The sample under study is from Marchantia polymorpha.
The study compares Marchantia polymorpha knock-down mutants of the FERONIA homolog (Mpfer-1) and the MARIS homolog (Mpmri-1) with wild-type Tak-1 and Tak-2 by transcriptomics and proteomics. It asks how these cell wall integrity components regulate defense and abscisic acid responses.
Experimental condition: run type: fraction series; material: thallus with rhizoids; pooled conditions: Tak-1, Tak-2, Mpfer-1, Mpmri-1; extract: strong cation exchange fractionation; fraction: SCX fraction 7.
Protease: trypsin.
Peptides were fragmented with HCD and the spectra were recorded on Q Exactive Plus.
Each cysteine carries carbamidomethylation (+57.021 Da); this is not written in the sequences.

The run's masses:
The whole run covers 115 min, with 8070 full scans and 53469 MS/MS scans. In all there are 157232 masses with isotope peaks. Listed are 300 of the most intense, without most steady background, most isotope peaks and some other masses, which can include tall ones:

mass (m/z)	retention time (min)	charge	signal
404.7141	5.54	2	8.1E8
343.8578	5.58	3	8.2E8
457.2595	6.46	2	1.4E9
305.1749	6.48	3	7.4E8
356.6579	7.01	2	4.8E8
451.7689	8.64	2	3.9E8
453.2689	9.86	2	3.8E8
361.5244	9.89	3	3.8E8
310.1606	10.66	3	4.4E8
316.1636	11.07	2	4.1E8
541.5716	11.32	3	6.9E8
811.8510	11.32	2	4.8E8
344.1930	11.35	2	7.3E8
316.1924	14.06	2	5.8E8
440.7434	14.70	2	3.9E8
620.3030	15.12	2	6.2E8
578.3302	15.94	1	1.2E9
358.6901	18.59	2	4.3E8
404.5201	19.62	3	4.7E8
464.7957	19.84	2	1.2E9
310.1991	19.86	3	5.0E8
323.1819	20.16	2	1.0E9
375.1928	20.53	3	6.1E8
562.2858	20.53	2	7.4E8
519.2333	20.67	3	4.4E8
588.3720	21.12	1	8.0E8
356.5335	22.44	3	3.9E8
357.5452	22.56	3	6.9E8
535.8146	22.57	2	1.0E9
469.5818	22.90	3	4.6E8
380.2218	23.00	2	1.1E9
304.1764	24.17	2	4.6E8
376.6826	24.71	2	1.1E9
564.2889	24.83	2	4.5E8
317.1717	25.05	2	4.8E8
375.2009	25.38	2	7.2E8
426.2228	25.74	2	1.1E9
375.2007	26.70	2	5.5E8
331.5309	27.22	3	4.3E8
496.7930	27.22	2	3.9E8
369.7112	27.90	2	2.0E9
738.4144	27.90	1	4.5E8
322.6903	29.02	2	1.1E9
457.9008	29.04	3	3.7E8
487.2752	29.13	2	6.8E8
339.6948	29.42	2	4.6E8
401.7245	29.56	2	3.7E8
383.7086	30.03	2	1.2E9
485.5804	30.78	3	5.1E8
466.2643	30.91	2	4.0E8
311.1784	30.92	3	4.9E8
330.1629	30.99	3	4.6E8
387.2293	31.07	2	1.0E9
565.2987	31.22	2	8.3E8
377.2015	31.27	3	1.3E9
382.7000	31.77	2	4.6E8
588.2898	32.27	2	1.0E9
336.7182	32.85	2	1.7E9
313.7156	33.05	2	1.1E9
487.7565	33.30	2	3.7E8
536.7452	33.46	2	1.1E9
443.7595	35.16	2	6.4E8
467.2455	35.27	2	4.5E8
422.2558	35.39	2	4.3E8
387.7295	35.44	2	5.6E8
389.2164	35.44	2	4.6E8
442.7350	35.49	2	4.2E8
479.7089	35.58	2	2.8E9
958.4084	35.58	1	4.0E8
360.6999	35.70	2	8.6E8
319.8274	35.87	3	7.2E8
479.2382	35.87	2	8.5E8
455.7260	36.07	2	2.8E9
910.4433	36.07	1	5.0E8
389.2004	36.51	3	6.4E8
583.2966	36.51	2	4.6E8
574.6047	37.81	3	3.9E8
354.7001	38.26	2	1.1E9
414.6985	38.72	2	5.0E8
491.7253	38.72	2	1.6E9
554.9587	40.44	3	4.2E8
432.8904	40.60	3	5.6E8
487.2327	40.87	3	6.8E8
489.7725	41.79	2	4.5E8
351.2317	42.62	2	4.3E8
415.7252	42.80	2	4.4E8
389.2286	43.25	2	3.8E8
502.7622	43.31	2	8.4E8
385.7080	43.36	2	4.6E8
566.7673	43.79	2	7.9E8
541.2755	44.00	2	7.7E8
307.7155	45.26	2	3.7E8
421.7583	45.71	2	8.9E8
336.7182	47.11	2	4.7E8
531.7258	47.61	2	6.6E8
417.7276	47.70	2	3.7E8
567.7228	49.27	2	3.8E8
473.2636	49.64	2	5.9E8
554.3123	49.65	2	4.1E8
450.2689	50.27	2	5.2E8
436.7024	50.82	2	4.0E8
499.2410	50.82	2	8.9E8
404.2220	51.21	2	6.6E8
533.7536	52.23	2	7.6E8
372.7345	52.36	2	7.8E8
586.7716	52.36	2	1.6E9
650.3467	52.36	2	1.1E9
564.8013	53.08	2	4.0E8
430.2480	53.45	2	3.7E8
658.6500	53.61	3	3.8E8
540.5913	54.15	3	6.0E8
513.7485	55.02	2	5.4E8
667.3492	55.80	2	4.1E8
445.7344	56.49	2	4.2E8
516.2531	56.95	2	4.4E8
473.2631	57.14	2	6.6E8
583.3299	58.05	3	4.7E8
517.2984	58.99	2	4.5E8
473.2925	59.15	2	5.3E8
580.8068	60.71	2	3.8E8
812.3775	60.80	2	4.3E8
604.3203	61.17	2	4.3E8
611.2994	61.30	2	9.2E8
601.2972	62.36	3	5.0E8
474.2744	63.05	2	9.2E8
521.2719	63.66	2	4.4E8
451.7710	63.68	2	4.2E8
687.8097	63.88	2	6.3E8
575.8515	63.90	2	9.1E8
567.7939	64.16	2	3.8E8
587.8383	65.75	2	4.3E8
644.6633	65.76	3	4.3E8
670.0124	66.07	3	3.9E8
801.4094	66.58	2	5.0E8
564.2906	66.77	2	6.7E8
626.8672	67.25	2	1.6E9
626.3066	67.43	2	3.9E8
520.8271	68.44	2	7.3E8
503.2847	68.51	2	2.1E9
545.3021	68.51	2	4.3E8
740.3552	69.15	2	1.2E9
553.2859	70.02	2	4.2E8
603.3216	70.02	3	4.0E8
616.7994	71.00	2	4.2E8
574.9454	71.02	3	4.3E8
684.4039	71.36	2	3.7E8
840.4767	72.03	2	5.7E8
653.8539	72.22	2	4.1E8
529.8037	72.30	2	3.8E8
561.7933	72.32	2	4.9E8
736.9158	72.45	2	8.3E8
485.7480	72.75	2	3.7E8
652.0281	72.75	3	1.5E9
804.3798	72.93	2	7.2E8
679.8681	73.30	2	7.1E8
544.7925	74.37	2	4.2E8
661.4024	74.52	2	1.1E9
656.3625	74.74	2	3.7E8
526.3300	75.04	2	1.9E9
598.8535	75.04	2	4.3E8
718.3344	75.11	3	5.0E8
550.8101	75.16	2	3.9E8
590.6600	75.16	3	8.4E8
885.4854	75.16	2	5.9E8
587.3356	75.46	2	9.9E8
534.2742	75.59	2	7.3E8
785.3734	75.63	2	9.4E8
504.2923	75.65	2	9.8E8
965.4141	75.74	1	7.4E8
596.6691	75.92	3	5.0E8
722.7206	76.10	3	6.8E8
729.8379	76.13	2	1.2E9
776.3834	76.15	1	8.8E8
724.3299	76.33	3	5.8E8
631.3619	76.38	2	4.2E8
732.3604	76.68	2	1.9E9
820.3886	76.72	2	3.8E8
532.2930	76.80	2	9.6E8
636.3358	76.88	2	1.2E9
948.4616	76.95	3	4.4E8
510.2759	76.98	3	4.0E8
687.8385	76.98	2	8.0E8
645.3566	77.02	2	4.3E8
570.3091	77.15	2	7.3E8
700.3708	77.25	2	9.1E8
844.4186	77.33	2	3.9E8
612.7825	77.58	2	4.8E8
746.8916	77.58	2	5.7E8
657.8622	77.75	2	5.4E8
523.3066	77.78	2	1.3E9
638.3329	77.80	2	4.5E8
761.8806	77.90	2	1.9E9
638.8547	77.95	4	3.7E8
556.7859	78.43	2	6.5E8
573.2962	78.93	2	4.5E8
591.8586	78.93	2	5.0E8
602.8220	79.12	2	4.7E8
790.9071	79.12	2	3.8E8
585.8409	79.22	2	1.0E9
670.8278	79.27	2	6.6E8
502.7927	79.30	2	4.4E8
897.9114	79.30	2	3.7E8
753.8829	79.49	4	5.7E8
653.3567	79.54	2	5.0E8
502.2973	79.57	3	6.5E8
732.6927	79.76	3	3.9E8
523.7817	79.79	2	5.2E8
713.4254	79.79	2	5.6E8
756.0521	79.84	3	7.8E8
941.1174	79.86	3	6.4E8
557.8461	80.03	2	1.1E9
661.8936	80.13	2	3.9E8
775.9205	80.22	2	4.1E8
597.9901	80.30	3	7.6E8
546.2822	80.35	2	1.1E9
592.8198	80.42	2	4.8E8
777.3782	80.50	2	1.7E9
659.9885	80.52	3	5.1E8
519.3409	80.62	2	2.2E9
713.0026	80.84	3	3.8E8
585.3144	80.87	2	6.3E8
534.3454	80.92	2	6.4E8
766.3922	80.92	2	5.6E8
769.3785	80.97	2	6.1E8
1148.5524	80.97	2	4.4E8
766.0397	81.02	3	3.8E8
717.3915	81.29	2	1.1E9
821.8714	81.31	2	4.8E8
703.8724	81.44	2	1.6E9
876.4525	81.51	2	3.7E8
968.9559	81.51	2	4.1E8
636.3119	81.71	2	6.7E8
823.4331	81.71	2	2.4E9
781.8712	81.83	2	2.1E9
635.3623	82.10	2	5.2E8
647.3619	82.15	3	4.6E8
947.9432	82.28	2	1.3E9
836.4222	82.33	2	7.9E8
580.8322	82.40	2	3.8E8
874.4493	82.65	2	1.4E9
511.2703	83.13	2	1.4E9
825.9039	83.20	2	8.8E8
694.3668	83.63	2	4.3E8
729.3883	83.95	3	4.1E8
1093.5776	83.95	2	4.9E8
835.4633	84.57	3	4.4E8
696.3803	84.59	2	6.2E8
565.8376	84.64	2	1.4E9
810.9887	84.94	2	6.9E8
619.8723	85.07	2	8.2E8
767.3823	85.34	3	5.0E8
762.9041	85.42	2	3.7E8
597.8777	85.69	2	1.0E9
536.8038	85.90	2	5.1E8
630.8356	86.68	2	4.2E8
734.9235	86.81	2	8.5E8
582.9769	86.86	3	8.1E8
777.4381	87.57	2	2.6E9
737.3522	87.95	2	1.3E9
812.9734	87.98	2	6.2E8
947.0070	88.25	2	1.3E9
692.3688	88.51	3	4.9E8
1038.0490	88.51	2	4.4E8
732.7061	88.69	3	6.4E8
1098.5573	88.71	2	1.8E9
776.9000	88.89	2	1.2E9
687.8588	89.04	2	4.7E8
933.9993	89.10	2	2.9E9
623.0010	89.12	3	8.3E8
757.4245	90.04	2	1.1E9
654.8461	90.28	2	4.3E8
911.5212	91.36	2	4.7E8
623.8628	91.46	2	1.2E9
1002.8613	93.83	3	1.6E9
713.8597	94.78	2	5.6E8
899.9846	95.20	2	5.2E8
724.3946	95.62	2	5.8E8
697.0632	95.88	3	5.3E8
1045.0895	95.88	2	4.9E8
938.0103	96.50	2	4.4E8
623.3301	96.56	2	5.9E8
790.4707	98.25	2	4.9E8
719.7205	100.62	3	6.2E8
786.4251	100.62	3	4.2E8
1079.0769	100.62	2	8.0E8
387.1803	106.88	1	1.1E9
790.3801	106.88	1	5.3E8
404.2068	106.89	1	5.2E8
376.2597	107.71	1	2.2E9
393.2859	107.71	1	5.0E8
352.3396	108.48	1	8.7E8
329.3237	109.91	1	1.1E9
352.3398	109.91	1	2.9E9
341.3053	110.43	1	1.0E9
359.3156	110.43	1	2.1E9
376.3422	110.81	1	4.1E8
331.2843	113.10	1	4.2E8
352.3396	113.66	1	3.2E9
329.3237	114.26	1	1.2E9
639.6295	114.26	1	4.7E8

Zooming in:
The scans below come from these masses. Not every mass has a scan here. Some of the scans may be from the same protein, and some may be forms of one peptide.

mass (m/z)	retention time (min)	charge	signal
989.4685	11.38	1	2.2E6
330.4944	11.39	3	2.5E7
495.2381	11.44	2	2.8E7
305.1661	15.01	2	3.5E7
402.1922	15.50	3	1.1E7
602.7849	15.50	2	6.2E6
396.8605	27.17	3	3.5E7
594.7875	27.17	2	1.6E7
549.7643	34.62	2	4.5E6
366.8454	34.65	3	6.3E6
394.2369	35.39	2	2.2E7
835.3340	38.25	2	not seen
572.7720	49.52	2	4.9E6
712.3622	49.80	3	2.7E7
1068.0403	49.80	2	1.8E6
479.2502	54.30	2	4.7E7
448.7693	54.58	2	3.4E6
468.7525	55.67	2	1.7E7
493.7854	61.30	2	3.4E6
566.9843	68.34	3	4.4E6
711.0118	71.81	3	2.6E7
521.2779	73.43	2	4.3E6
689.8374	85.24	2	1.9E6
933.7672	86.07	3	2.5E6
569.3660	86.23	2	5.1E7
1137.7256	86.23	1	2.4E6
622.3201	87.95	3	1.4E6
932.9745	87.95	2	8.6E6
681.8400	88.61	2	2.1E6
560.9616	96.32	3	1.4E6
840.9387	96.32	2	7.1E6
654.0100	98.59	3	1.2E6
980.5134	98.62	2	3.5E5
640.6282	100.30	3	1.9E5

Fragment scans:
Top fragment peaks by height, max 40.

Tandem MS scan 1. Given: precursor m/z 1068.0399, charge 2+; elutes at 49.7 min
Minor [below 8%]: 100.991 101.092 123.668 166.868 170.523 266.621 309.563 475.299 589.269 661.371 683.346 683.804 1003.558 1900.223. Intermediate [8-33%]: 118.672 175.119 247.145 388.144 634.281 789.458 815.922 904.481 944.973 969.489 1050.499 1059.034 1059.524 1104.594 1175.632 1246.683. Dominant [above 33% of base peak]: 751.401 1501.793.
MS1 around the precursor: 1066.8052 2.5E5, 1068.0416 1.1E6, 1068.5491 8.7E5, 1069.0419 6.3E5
Call: FVSNGEPGTAATVDKNTSLAR (firm, 99%)
Identified fragments:
1501.793  y15
751.401  y15^2
1059.524  precursor-17^2
944.973  y19^2
1059.034  precursor-18^2
789.458  y7
634.281  b6
1175.632  y11
1246.683  y12
1104.594  y10
175.119  y1
247.145  b2
815.922  y16^2
388.144  internal SNGE
904.481  y8
1003.558  y9
661.371  y6

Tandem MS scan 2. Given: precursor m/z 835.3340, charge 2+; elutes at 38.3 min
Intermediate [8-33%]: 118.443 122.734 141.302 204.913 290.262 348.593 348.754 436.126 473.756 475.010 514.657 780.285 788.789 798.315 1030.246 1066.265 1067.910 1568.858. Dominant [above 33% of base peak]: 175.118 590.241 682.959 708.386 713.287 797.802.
Call: unknown

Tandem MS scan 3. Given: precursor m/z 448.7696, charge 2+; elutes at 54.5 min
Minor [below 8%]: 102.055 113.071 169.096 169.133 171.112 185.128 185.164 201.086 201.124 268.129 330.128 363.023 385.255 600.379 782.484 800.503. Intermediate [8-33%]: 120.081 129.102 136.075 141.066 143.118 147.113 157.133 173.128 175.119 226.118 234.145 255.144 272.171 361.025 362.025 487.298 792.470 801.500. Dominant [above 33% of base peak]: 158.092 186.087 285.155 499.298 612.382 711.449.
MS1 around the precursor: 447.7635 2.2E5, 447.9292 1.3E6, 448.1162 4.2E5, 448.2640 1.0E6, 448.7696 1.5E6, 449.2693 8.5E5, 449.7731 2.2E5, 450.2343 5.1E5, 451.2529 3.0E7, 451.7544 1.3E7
Call: NAVINLPR (firm, 99%)
Identified fragments:
612.382  y5
711.449  y6
158.092  a2
186.087  b2
499.298  y4
285.155  b3
175.119  y1
255.144  y2-17
272.171  y2
143.118  internal AV-28
268.129  b3-17
385.255  y3
782.484  y7
171.112  internal AV

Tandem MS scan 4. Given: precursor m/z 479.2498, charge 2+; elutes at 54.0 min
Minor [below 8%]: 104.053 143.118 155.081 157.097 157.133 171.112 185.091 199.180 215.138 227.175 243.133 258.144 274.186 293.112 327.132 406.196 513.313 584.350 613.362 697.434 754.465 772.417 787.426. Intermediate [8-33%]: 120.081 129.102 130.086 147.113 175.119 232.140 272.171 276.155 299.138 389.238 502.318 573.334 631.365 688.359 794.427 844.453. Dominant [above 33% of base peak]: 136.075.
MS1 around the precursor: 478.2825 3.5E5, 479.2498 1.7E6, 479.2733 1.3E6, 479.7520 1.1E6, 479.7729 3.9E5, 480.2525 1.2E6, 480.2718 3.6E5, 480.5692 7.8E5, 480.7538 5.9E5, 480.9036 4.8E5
Call: YYEILEK (firm, 99%)
Identified fragments:
136.075  immonium Y
299.138  a2
631.365  y5
794.427  y6
147.113  y1
129.102  y1-18
389.238  y3
276.155  y2
130.086  y1-17
502.318  y4
243.133  internal EI
293.112  internal YE
258.144  y2-18
199.180  internal IL-28
215.138  internal EI-28
227.175  internal IL
406.196  internal YEI
327.132  b2
Looks chimeric with: LGVDAVEVR (2+, m/z 479.27): b2 171.112, y1 175.119, y2 274.186, y5 573.334, y6 688.359, y7 787.426, y8 844.453

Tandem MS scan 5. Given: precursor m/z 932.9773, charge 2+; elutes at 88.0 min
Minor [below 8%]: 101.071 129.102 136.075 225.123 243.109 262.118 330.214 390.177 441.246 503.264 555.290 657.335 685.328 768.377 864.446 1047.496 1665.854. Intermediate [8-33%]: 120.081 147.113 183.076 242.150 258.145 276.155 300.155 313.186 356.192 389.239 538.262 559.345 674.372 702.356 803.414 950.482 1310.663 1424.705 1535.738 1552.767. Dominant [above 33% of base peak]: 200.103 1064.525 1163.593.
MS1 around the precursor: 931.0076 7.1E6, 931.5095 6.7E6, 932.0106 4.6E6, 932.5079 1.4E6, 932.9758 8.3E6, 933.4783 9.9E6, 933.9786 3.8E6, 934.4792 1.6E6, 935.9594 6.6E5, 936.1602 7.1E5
Call: AQLQNFVNFEDGLIEK (firm, 99%)
Identified fragments:
200.103  b2
1064.525  y9
1163.593  y10
1424.705  y12
559.345  y5
313.186  b3
1310.663  y11
183.076  b2-17
242.150  internal QL
389.239  y3
950.482  y8
803.414  y7
674.372  y6
276.155  y2
538.262  b5-17
147.113  y1
258.145  y2-18
356.192  internal LQN
120.081  immonium F
1552.767  y13
1535.738  y13-17
702.356  b6
129.102  y1-18
685.328  b6-17
1665.854  y14
441.246  b4
243.109  internal QN
768.377  y13-17^2
262.118  internal NF
555.290  b5
101.071  immonium Q
390.177  internal QNF
503.264  internal LQNF
1047.496  y9-17

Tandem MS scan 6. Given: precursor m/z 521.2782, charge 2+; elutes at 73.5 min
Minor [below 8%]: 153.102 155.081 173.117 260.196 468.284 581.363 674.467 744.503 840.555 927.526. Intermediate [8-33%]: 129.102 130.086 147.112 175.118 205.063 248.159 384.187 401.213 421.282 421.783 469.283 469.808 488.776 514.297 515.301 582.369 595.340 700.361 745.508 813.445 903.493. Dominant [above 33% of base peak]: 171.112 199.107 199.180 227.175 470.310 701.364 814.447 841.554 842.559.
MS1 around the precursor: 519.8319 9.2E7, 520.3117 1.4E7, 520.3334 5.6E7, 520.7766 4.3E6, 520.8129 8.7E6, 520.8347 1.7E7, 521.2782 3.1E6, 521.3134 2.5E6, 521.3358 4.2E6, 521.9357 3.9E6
Call: M(ox)GGALSFLTK at M+1 (fair, 70%); or something unlisted (speculative, 30%)
Identified fragments:
147.112  y1
488.776  precursor-64^2
595.340  y5
129.102  y1-18
248.159  y2
205.063  b2
130.086  y1-17

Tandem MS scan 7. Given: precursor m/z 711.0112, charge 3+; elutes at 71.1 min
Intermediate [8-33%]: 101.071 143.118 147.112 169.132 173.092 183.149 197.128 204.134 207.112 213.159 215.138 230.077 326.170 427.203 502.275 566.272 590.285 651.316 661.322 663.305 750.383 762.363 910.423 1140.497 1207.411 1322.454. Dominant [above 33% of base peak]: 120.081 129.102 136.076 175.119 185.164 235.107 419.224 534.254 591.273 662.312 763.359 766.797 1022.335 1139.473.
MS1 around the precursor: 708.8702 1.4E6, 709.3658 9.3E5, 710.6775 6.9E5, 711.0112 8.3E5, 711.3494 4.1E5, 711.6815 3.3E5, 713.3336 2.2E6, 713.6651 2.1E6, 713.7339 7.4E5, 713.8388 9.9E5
Call: unassigned

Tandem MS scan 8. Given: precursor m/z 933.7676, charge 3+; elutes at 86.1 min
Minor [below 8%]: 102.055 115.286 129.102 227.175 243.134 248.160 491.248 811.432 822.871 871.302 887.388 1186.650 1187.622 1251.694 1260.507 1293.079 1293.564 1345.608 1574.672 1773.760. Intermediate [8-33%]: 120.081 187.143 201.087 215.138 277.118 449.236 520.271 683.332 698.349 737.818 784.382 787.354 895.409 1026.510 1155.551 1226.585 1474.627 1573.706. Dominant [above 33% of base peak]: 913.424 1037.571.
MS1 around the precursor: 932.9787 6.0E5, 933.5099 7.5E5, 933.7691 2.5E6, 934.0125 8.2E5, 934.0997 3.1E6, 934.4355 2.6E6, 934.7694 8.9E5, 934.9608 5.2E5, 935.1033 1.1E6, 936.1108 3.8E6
Call: TLFELSSAHDDEEVAELETYAGGSTK (firm, 99%)
Identified fragments:
913.424  y9
784.382  y8
1474.627  b13
737.818  b13^2
187.143  a2
1026.510  y10
215.138  b2
683.332  y7
449.236  y5
1226.585  y12
1155.551  y11
520.271  y6
1573.706  b14
120.081  immonium F
787.354  b14^2
201.087  internal AE
277.118  internal FE
895.409  y9-18
243.134  internal EL
1773.760  b16
248.160  y2
1293.079  y24^2
102.055  immonium E
822.871  b15^2
887.388  b16^2
129.102  y1-18
491.248  b4

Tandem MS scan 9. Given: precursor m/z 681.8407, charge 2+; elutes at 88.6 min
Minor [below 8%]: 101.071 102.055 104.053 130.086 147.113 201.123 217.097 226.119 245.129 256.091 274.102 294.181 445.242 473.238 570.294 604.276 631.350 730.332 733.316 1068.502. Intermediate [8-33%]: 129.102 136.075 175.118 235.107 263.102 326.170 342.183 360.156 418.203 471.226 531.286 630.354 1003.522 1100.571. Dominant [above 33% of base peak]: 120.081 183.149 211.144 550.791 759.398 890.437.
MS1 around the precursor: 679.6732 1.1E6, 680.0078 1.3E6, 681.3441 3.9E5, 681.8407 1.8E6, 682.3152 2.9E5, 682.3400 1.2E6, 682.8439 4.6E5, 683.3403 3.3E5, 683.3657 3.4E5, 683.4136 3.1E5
Call: FDPLMEVLNER (firm, 99%)
Identified fragments:
890.437  y7
550.791  y9^2
759.398  y6
183.149  internal PL-28
211.144  internal PL
120.081  immonium F
1100.571  y9
630.354  y5
1003.522  y8
531.286  y4
235.107  a2
263.102  b2
175.118  y1
418.203  y3
360.156  b3
471.226  internal PLME
326.170  internal DPL
342.183  internal PLM
604.276  b5
104.053  immonium M
473.238  b4
445.242  a4
570.294  internal PLMEV
245.129  internal LM
733.316  b6
102.055  immonium E

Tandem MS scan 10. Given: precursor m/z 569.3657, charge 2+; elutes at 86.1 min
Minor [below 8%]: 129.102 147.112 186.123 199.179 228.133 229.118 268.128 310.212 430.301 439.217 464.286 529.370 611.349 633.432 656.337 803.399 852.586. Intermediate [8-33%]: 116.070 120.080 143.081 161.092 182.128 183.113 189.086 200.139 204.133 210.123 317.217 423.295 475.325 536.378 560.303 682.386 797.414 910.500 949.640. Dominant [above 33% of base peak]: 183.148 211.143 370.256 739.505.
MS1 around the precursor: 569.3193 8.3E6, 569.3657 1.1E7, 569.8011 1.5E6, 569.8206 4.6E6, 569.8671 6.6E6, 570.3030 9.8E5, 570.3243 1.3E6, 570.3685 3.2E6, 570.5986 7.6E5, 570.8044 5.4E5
Call: STPLPIVLLGK (firm, 99%)
Identified fragments:
739.505  y7
183.148  internal PL-28
370.256  y7^2
211.143  internal PL
949.640  y9
161.092  a2
204.133  y2
189.086  b2
317.217  y3
423.295  internal LPIV
536.378  internal PIVLL
475.325  y9^2
310.212  internal PIV
430.301  y4
147.112  y1
129.102  y1-18
268.128  b3-18
529.370  y5
633.432  internal PLPIVL
852.586  y8
186.123  y2-18
Looks chimeric with: QVLDAFFLGK (2+, m/z 569.32): b2 228.133, y4 464.286, y5 611.349, y6 682.386, y7 797.414, y8 910.500

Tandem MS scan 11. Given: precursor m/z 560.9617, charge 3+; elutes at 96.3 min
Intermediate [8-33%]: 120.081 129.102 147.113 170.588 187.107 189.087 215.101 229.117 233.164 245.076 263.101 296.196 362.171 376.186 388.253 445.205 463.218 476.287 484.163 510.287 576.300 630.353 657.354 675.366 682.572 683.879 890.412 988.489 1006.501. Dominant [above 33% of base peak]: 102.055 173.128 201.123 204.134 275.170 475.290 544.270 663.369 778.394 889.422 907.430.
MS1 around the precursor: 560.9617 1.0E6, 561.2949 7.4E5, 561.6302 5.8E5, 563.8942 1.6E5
Call: LSLFDVVEDTSSLAGK (firm, 99%)
Identified fragments:
907.430  y9
778.394  y8
201.123  b2
275.170  y3
204.134  y2
663.369  y7
475.290  y5
889.422  y9-18
173.128  a2
102.055  immonium E
376.186  internal LFD
675.366  b6
576.300  b5
120.081  immonium F
129.102  y1-18
296.196  b3-18
463.218  internal SLFD
388.253  y4
657.354  b6-18
1006.501  y10
229.117  internal VE
147.113  y1
187.107  y2-17
215.101  internal DV
263.101  internal FD
362.171  internal FDV
988.489  y10-18
189.087  internal TS
245.076  internal ED
890.412  y9-17

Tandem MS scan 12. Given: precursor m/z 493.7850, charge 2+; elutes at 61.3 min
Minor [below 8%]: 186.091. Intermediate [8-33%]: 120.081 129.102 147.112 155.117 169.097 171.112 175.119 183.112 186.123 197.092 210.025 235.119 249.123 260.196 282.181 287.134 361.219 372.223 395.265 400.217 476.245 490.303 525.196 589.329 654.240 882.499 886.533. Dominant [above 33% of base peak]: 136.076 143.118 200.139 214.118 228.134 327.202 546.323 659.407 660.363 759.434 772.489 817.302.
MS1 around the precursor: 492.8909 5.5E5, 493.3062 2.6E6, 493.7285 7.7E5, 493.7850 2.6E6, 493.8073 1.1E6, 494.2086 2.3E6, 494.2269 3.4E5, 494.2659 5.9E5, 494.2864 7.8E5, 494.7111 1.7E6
Call: NLVALDVSR (firm, 99%)
Identified fragments:
200.139  a2
759.434  y7
660.363  y6
327.202  b3
228.134  b2
589.329  y5
361.219  y3
175.119  y1
476.245  y4
Looks chimeric with: VNLIGASAIK (2+, m/z 493.30): y1 147.112, b2 214.118, y2 260.196, y6 546.323, y7 659.407, y8 772.489, y9 886.533

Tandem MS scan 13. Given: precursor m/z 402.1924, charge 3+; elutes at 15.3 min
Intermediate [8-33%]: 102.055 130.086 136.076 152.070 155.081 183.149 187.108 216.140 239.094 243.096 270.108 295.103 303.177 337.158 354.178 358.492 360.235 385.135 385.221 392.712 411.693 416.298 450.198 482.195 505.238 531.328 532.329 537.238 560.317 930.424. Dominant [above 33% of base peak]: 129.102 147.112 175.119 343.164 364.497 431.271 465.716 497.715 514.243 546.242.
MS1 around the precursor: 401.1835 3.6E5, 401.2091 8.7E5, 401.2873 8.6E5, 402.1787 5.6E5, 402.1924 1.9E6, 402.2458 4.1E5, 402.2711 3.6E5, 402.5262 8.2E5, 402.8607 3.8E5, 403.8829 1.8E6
Call: LPGDDM(ox)EAGRK (firm, 99%)
Identified fragments:
546.242  y10^2
364.497  y10^3
514.243  y10-64^2
129.102  y1-18
497.715  y9^2
147.112  y1
465.716  y9-64^2
431.271  y4
385.135  internal PGDD
360.235  y3
102.055  immonium E
560.317  y5
130.086  y1-17
270.108  internal PGD
411.693  y7^2
216.140  y4^2
354.178  y6^2
183.149  a2
537.238  y10-18^2
930.424  y9-64

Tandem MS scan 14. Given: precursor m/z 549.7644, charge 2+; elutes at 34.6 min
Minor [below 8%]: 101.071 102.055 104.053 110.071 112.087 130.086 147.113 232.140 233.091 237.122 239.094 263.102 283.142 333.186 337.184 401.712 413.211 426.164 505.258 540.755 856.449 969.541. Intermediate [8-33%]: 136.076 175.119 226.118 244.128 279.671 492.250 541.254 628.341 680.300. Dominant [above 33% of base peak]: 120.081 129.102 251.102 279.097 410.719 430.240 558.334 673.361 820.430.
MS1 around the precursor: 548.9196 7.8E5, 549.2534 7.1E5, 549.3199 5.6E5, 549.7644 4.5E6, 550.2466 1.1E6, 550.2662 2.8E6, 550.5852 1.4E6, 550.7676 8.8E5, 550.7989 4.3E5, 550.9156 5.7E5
Call: DYFDKPTGR (firm, 99%)
Identified fragments:
251.102  a2
430.240  y4
558.334  y5
673.361  y6
120.081  immonium F
410.719  y7^2
279.097  b2
820.430  y7
492.250  y8^2
136.076  immonium Y
175.119  y1
244.128  internal DK
279.671  y5^2
541.254  precursor-17^2
337.184  y6^2
426.164  b3
540.755  precursor-18^2
263.102  internal FD
232.140  y2
333.186  y3
413.211  y4-17
112.087  immonium R-17
401.712  y7-18^2

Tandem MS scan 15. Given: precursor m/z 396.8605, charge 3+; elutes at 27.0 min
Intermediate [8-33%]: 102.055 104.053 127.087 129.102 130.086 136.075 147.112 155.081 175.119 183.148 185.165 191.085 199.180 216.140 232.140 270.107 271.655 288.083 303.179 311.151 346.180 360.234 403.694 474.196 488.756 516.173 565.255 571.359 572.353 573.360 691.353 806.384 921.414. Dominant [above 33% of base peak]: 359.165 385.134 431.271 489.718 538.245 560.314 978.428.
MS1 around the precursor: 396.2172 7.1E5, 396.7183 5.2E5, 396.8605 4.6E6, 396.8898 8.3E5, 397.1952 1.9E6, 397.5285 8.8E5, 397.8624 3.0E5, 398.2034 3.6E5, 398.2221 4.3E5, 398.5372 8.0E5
Compared with scan 13, the neutral mass is about 16.00 Da lighter. Shared peaks include scan 13's y1, y3, y4, y4^2 and y5. Shifted by that mass, divided by the ion's charge: that scan's y6^2 to 346.180, y7^2 to 403.694, y9^2 to 489.718, y10^2 to 538.245, y10^3 to 359.165.
Call: LPGDDMEAGRK (firm, 99%)
Identified fragments:
359.165  y10^3
538.245  y10^2
489.718  y9^2
431.271  y4
385.134  internal PGDD
560.314  y5
978.428  y9
360.234  y3
102.055  immonium E
129.102  y1-18
270.107  internal PGD
216.140  y4^2
104.053  immonium M
691.353  y6
155.081  internal PG
147.112  y1
806.384  y7
127.087  internal PG-28
288.083  internal GDD
921.414  y8
403.694  y7^2
130.086  y1-17
271.655  y5-18^2
183.148  a2
346.180  y6^2
516.173  internal PGDDM

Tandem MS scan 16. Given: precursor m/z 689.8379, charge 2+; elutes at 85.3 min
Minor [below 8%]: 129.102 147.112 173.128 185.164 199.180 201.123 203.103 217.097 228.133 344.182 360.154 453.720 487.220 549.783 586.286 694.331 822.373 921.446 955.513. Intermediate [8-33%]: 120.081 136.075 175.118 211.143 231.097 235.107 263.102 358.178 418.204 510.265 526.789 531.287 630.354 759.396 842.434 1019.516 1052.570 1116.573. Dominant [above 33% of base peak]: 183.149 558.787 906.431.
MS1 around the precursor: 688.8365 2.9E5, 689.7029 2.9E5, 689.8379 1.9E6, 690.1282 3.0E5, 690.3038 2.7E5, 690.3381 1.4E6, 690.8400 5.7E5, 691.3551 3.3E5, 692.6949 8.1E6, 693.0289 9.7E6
Compared with scan 9, the neutral mass is about 15.99 Da heavier. Recurring here: that scan's b2, b3, y1, y3, y4, y5 and y6. Moved by the same mass, divided by the ion's charge: scan 9's y7 to 906.431, y8 to 1019.516, y9 to 1116.573, y9^2 to 558.787.
Call: FDPLM(ox)EVLNER (firm, 99%)
Identified fragments:
558.787  y9^2
906.431  y7
183.149  internal PL-28
759.396  y6
120.081  immonium F
526.789  y9-64^2
842.434  y7-64
531.287  y4
211.143  internal PL
630.354  y5
1116.573  y9
358.178  internal PLM(ox)
175.118  y1
418.204  y3
235.107  a2
1019.516  y8
1052.570  y9-64
263.102  b2
510.265  y8^2
955.513  y8-64
487.220  internal PLM(ox)E
453.720  y7^2
360.154  b3
586.286  internal PLM(ox)EV
228.133  internal LN
549.783  y9-18^2

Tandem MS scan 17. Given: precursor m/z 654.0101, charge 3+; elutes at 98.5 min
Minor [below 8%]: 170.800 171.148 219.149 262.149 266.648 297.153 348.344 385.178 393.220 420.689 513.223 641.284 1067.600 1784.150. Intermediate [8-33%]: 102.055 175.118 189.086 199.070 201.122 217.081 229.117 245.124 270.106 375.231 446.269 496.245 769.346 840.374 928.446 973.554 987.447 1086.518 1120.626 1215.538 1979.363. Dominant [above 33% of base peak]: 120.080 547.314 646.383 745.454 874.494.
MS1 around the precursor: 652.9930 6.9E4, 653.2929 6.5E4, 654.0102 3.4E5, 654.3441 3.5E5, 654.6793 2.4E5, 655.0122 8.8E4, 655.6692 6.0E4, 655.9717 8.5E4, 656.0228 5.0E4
Call: DTAGPAQQAFVEVVTAISR (firm, 99%)
Identified fragments:
547.314  y5
646.383  y6
120.080  immonium F
874.494  y8
745.454  y7
840.374  b9
446.269  y4
375.231  y3
199.070  b2-18
229.117  internal VE
973.554  y9
270.106  b3-18
175.118  y1
201.122  internal VT
217.081  b2
987.447  b10
102.055  immonium E
1120.626  y10
769.346  b8
245.124  y2-17
189.086  a2
496.245  internal PAQQA
1086.518  b11
641.284  b7
513.223  b6
297.153  internal PAQ
262.149  y2

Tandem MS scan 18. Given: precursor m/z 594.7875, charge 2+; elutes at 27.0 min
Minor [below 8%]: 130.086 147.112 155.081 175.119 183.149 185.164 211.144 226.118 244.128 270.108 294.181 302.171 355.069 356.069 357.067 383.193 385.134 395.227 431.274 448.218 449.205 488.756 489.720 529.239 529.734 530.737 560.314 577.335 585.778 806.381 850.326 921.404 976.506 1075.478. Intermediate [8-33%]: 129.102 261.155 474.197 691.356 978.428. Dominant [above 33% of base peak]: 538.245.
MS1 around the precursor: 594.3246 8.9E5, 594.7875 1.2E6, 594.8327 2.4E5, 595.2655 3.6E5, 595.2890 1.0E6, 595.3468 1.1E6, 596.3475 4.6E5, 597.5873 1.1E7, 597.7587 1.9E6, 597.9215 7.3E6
The same neutral mass as scan 15, at another charge and at about the same time. Recurring here: that scan's y4, y5, y6, y7, y8, y9, y9^2 and y10^2.
Call: LPGDDMEAGRK (firm, 99%)
Identified fragments:
538.245  y10^2
978.428  y9
129.102  y1-18
691.356  y6
183.149  a2
1075.478  y10
529.239  y10-18^2
147.112  y1
806.381  y7
585.778  precursor-18^2
385.134  internal PGDD
270.108  internal PGD
560.314  y5
431.274  y4
489.720  y9^2
211.144  b2
529.734  y10-17^2
921.404  y8
130.086  y1-17
155.081  internal PG
383.193  b4

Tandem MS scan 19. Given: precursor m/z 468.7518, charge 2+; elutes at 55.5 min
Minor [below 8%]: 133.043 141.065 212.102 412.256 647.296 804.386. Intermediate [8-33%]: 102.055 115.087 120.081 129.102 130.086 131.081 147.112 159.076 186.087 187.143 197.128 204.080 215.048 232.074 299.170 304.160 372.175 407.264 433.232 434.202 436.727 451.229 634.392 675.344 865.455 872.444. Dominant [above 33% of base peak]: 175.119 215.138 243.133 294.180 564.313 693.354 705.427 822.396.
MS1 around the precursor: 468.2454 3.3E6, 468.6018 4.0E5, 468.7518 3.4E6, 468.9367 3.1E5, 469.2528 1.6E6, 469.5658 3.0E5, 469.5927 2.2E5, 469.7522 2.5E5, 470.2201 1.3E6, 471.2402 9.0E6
Call: ACANLIFK (firm, 99%)
Identified fragments:
705.427  y6
294.180  y2
129.102  y1-18
232.074  b2
147.112  y1
120.081  immonium F
299.170  internal ANL
204.080  a2
433.232  y7^2
130.086  y1-17
634.392  y5
407.264  y3
865.455  y7
412.256  internal ANLI
133.043  immonium C(cam)

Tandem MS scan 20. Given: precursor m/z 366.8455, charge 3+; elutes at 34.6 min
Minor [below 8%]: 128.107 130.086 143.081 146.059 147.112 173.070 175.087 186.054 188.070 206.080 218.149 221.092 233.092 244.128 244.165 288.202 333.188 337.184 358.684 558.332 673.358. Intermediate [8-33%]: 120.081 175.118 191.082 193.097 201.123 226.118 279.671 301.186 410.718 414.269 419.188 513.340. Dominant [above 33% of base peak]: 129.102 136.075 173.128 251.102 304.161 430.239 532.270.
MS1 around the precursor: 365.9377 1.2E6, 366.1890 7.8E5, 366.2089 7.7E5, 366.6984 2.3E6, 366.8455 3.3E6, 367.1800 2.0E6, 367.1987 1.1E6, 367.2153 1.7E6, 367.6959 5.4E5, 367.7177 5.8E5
Same neutral mass as scan 14, in a different charge state and at about the same time. Shared peaks include scan 14's y1, y3, y4, y5, y5^2, y6, y6^2 and y7^2.
Call: DYFDKPTGR (firm, 99%)
Identified fragments:
430.239  y4
251.102  a2
136.075  immonium Y
120.081  immonium F
410.718  y7^2
175.118  y1
279.671  y5^2
337.184  y6^2
558.332  y5
673.358  y6
333.188  y3

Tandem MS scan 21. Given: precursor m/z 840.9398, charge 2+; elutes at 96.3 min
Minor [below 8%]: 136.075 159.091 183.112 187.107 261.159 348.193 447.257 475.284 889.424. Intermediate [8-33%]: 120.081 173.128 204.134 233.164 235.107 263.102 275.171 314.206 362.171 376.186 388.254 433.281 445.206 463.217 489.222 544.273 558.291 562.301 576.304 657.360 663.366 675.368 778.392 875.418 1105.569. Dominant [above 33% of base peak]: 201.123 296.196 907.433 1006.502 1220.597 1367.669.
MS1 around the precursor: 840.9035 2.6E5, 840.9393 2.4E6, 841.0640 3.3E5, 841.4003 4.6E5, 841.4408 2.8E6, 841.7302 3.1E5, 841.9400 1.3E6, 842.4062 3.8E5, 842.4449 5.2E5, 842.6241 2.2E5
Same neutral mass as scan 11, at another charge and at about the same time. Recurring here: that scan's y2, y3, y4, y5, y7, y8, y9 and y10.
Call: LSLFDVVEDTSSLAGK (firm, 99%)
Identified fragments:
1006.502  y10
907.433  y9
296.196  b3-18
1220.597  y12
1367.669  y13
201.123  b2
1105.569  y11
778.392  y8
376.186  internal LFD
204.134  y2
275.171  y3
663.366  y7
314.206  b3
173.128  a2
120.081  immonium F
463.217  internal SLFD
263.102  internal FD
576.304  b5
233.164  internal LF-28
362.171  internal FDV
235.107  internal FD-28
657.360  b6-18
675.368  b6
388.254  y4
558.291  b5-18
261.159  internal LF
475.284  y5
889.424  y9-18
348.193  internal SLF
183.112  b2-18
187.107  y2-17

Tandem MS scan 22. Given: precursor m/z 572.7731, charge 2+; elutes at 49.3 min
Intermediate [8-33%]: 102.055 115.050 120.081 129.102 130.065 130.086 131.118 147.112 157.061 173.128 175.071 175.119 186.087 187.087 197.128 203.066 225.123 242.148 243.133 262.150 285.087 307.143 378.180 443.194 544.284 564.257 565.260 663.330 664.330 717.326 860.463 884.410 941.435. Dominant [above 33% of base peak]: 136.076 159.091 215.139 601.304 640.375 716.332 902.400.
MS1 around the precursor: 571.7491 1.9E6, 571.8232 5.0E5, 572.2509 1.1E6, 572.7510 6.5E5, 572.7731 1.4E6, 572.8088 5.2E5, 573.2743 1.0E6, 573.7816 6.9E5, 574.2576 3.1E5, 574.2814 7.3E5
Call: EIWDGPNASR (firm, 99%)
Identified fragments:
601.304  y6
159.091  immonium W
215.139  a2
716.332  y7
902.400  y8
186.087  internal NA
564.257  precursor-17^2
544.284  y5
443.194  y8-17^2
175.119  y1
243.133  b2
225.123  b2-18
262.150  y2
102.055  a1

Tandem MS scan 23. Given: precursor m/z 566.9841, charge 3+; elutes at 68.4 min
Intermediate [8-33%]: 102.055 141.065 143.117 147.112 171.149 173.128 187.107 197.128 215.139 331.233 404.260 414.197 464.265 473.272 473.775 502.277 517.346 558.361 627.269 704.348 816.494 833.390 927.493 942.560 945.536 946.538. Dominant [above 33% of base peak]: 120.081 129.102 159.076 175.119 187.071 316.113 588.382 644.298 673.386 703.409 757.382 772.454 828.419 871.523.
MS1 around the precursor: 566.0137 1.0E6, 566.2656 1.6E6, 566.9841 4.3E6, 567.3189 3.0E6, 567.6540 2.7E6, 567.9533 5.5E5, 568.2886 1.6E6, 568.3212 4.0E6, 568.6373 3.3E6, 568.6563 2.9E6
Call: KATNDNLAVVDVQALK (firm, 99%)
Identified fragments:
772.454  y7
673.386  y6
644.298  b6
828.419  b8
871.523  y8
757.382  b7
129.102  y1-18
558.361  y5
927.493  b9
147.112  y1
414.197  internal DNLA
942.560  y9
627.269  b6-17
331.233  y3

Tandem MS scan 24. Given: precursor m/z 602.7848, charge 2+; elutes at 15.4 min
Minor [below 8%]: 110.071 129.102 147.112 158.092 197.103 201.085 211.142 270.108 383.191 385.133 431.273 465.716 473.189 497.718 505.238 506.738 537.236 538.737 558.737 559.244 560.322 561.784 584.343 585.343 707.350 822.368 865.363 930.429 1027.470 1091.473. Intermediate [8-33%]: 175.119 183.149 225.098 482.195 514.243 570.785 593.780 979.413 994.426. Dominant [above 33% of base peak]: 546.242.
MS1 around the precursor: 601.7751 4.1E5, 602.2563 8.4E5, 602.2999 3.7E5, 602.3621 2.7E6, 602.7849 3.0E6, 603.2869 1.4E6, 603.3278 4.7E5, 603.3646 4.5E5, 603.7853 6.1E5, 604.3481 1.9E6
The same neutral mass as scan 13, at another charge and at about the same time. Recurring here: scan 13's y1, y4, y5, y9^2 and y10^2.
Call: LPGDDM(ox)EAGRK (firm, 99%)
Identified fragments:
546.242  y10^2
514.243  y10-64^2
570.785  precursor-64^2
994.426  y9
593.780  precursor-18^2
183.149  a2
537.236  y10-18^2
129.102  y1-18
497.718  y9^2
930.429  y9-64
211.142  b2
385.133  internal PGDD
707.350  y6
1091.473  y10
822.368  y7
201.085  internal EA
147.112  y1
270.108  internal PGD
431.273  y4
383.191  b4
465.716  y9-64^2
560.322  y5

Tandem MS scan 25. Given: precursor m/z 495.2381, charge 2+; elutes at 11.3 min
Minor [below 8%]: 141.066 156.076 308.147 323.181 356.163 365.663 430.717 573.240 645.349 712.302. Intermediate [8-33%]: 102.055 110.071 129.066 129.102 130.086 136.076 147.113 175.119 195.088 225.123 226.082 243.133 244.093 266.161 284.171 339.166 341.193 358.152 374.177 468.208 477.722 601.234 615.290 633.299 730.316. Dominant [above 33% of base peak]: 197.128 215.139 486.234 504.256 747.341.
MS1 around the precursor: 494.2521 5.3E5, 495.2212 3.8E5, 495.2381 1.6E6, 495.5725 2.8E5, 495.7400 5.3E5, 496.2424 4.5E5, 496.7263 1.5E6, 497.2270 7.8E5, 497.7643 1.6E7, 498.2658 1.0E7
Call: ELNEYGHK (firm, 99%)
Identified fragments:
215.139  a2
747.341  y6
504.256  y4
486.234  precursor-18^2
341.193  y3
339.166  b3-18
129.102  y1-18
225.123  b2-18
633.299  y5
244.093  internal NE
102.055  a1
110.071  immonium H
147.113  y1
284.171  y2
195.088  internal GH
615.290  y5-18
730.316  y6-17
243.133  b2
130.086  y1-17
266.161  y2-18
136.076  immonium Y
374.177  y6^2
468.208  b4-18
358.152  internal YGH
226.082  internal NE-18
365.663  y6-17^2
323.181  y3-18
308.147  y5-18^2
430.717  y7^2

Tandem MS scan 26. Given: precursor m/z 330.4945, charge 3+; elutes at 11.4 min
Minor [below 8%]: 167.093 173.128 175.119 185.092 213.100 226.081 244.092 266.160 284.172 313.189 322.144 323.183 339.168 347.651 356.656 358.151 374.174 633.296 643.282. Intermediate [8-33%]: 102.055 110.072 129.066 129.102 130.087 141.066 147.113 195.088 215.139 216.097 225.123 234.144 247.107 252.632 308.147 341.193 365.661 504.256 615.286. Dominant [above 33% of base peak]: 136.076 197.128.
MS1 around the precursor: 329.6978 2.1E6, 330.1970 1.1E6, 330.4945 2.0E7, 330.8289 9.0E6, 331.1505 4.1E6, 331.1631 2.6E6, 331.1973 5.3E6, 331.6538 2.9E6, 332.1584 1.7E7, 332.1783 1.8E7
The same neutral mass as scan 25, in a different charge state and at about the same time. Shared peaks include that scan's y1, y2, y3, y4, y5 and y6^2.
Call: ELNEYGHK (firm, 99%)
Identified fragments:
136.076  immonium Y
308.147  y5-18^2
147.113  y1
341.193  y3
195.088  internal GH
110.072  immonium H
504.256  y4
102.055  a1
129.102  y1-18
365.661  y6-17^2
130.087  y1-17
225.123  b2-18
615.286  y5-18
216.097  internal NE-28
215.139  a2
252.632  y4^2
284.172  y2
167.093  internal GH-28
339.168  b3-18
244.092  internal NE
633.296  y5
358.151  internal YGH
374.174  y6^2
266.160  y2-18
323.183  y3-18
226.081  internal NE-18

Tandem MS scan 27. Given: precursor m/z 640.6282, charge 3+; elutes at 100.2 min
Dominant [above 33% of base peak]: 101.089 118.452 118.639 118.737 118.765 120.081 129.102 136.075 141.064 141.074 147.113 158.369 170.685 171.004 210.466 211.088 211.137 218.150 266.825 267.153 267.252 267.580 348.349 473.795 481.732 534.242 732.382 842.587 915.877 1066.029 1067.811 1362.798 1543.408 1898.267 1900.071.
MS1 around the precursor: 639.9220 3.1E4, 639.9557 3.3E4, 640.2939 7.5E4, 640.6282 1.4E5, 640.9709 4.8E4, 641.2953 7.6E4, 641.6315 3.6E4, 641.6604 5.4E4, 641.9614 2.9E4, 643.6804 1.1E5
Call: unassigned

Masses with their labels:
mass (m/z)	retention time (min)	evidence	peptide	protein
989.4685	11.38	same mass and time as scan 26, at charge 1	ELNEYGHK	Amidohydrolase-related domain-containing protein (A0A2R6XB83)
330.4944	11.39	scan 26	ELNEYGHK	Amidohydrolase-related domain-containing protein (A0A2R6XB83)
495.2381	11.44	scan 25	ELNEYGHK	Amidohydrolase-related domain-containing protein (A0A2R6XB83)
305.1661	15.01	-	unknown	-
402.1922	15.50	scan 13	LPGDDM(ox)EAGRK	Amidohydrolase-related domain-containing protein (A0A2R6XB83)
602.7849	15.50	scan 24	LPGDDM(ox)EAGRK	Amidohydrolase-related domain-containing protein (A0A2R6XB83)
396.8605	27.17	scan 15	LPGDDMEAGRK	Amidohydrolase-related domain-containing protein (A0A2R6XB83)
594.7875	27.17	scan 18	LPGDDMEAGRK	Amidohydrolase-related domain-containing protein (A0A2R6XB83)
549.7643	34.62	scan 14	DYFDKPTGR	GDSL esterase/lipase (A0A176WTA8)
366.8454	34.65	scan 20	DYFDKPTGR	GDSL esterase/lipase (A0A176WTA8)
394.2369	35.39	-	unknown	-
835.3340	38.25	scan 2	unknown	-
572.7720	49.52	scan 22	EIWDGPNASR	GDSL esterase/lipase (A0A176WTA8)
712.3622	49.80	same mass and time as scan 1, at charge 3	FVSNGEPGTAATVDKNTSLAR	Peroxisomal membrane protein 11C (A0A176VH76)
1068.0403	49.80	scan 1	FVSNGEPGTAATVDKNTSLAR	Peroxisomal membrane protein 11C (A0A176VH76)
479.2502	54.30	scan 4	YYEILEK	RNA helicase (A0A176WPP0)
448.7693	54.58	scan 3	NAVINLPR	Peroxidase (A0AAF6BI30)
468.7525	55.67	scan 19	ACANLIFK	Amidohydrolase-related domain-containing protein (A0A2R6XB83)
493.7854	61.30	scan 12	NLVALDVSR	Peroxidase (A0AAF6BI30)
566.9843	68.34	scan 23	KATNDNLAVVDVQALK	Peroxisomal membrane protein 11C (A0A176VH76)
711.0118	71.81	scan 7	unknown	-
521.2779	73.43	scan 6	M(ox)GGALSFLTK at M+1 (uncertain)	Amidohydrolase-related domain-containing protein (A0A2R6XB83), if the peptide is right
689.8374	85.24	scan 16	FDPLM(ox)EVLNER	Amidohydrolase-related domain-containing protein (A0A2R6XB83)
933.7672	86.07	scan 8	TLFELSSAHDDEEVAELETYAGGSTK	GDSL esterase/lipase (A0A176WTA8)
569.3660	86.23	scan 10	STPLPIVLLGK	Peroxisomal membrane protein 11C (A0A176VH76)
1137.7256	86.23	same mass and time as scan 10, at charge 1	STPLPIVLLGK	Peroxisomal membrane protein 11C (A0A176VH76)
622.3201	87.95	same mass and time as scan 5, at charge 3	AQLQNFVNFEDGLIEK	GDSL esterase/lipase (A0A176WTA8)
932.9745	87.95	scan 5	AQLQNFVNFEDGLIEK	GDSL esterase/lipase (A0A176WTA8)
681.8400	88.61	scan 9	FDPLMEVLNER	Amidohydrolase-related domain-containing protein (A0A2R6XB83)
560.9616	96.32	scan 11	LSLFDVVEDTSSLAGK	RNA helicase (A0A176WPP0)
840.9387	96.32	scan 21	LSLFDVVEDTSSLAGK	RNA helicase (A0A176WPP0)
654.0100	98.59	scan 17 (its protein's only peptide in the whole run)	DTAGPAQQAFVEVVTAISR	Non-specific serine/threonine protein kinase (A0A176VGB4) (rests on one peptide)
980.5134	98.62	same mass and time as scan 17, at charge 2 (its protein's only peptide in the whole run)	DTAGPAQQAFVEVVTAISR	Non-specific serine/threonine protein kinase (A0A176VGB4) (rests on one peptide)
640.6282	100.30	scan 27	unknown	-

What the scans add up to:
- Scans 1, 10 and 23: 3 peptides of Peroxisomal membrane protein 11C (AXG93_411s1280, A0A176VH76). These scans cover residues 38-58, 80-90 and 162-177 of its 268 residues.
- Scans 3 and 12: 2 peptides of Peroxidase (Mp_5g13790, A0AAF6BI30). These scans cover residues 157-164 and 242-250 of its 330 residues.
- Scans 4, 11 and 21: 2 peptides of RNA helicase (AXG93_3253s1250, A0A176WPP0). These scans cover residues 9-24 and 45-51 of its 714 residues.
- Scans 5, 8, 14, 20 and 22: 4 peptides of GDSL esterase/lipase (AXG93_3524s1180, A0A176WTA8). These scans cover residues 69-77, 134-149, 343-352 and 361-386 of its 396 residues.
- Scans 9, 13, 15, 16, 18, 19, 24, 25 and 26: 4 peptides of Amidohydrolase-related domain-containing protein (MARPO_0025s0022, A0A2R6XB83). These scans cover residues 116-126, 130-137, 192-202 and 241-248 of its 393 residues. Scan 6 may belong here too.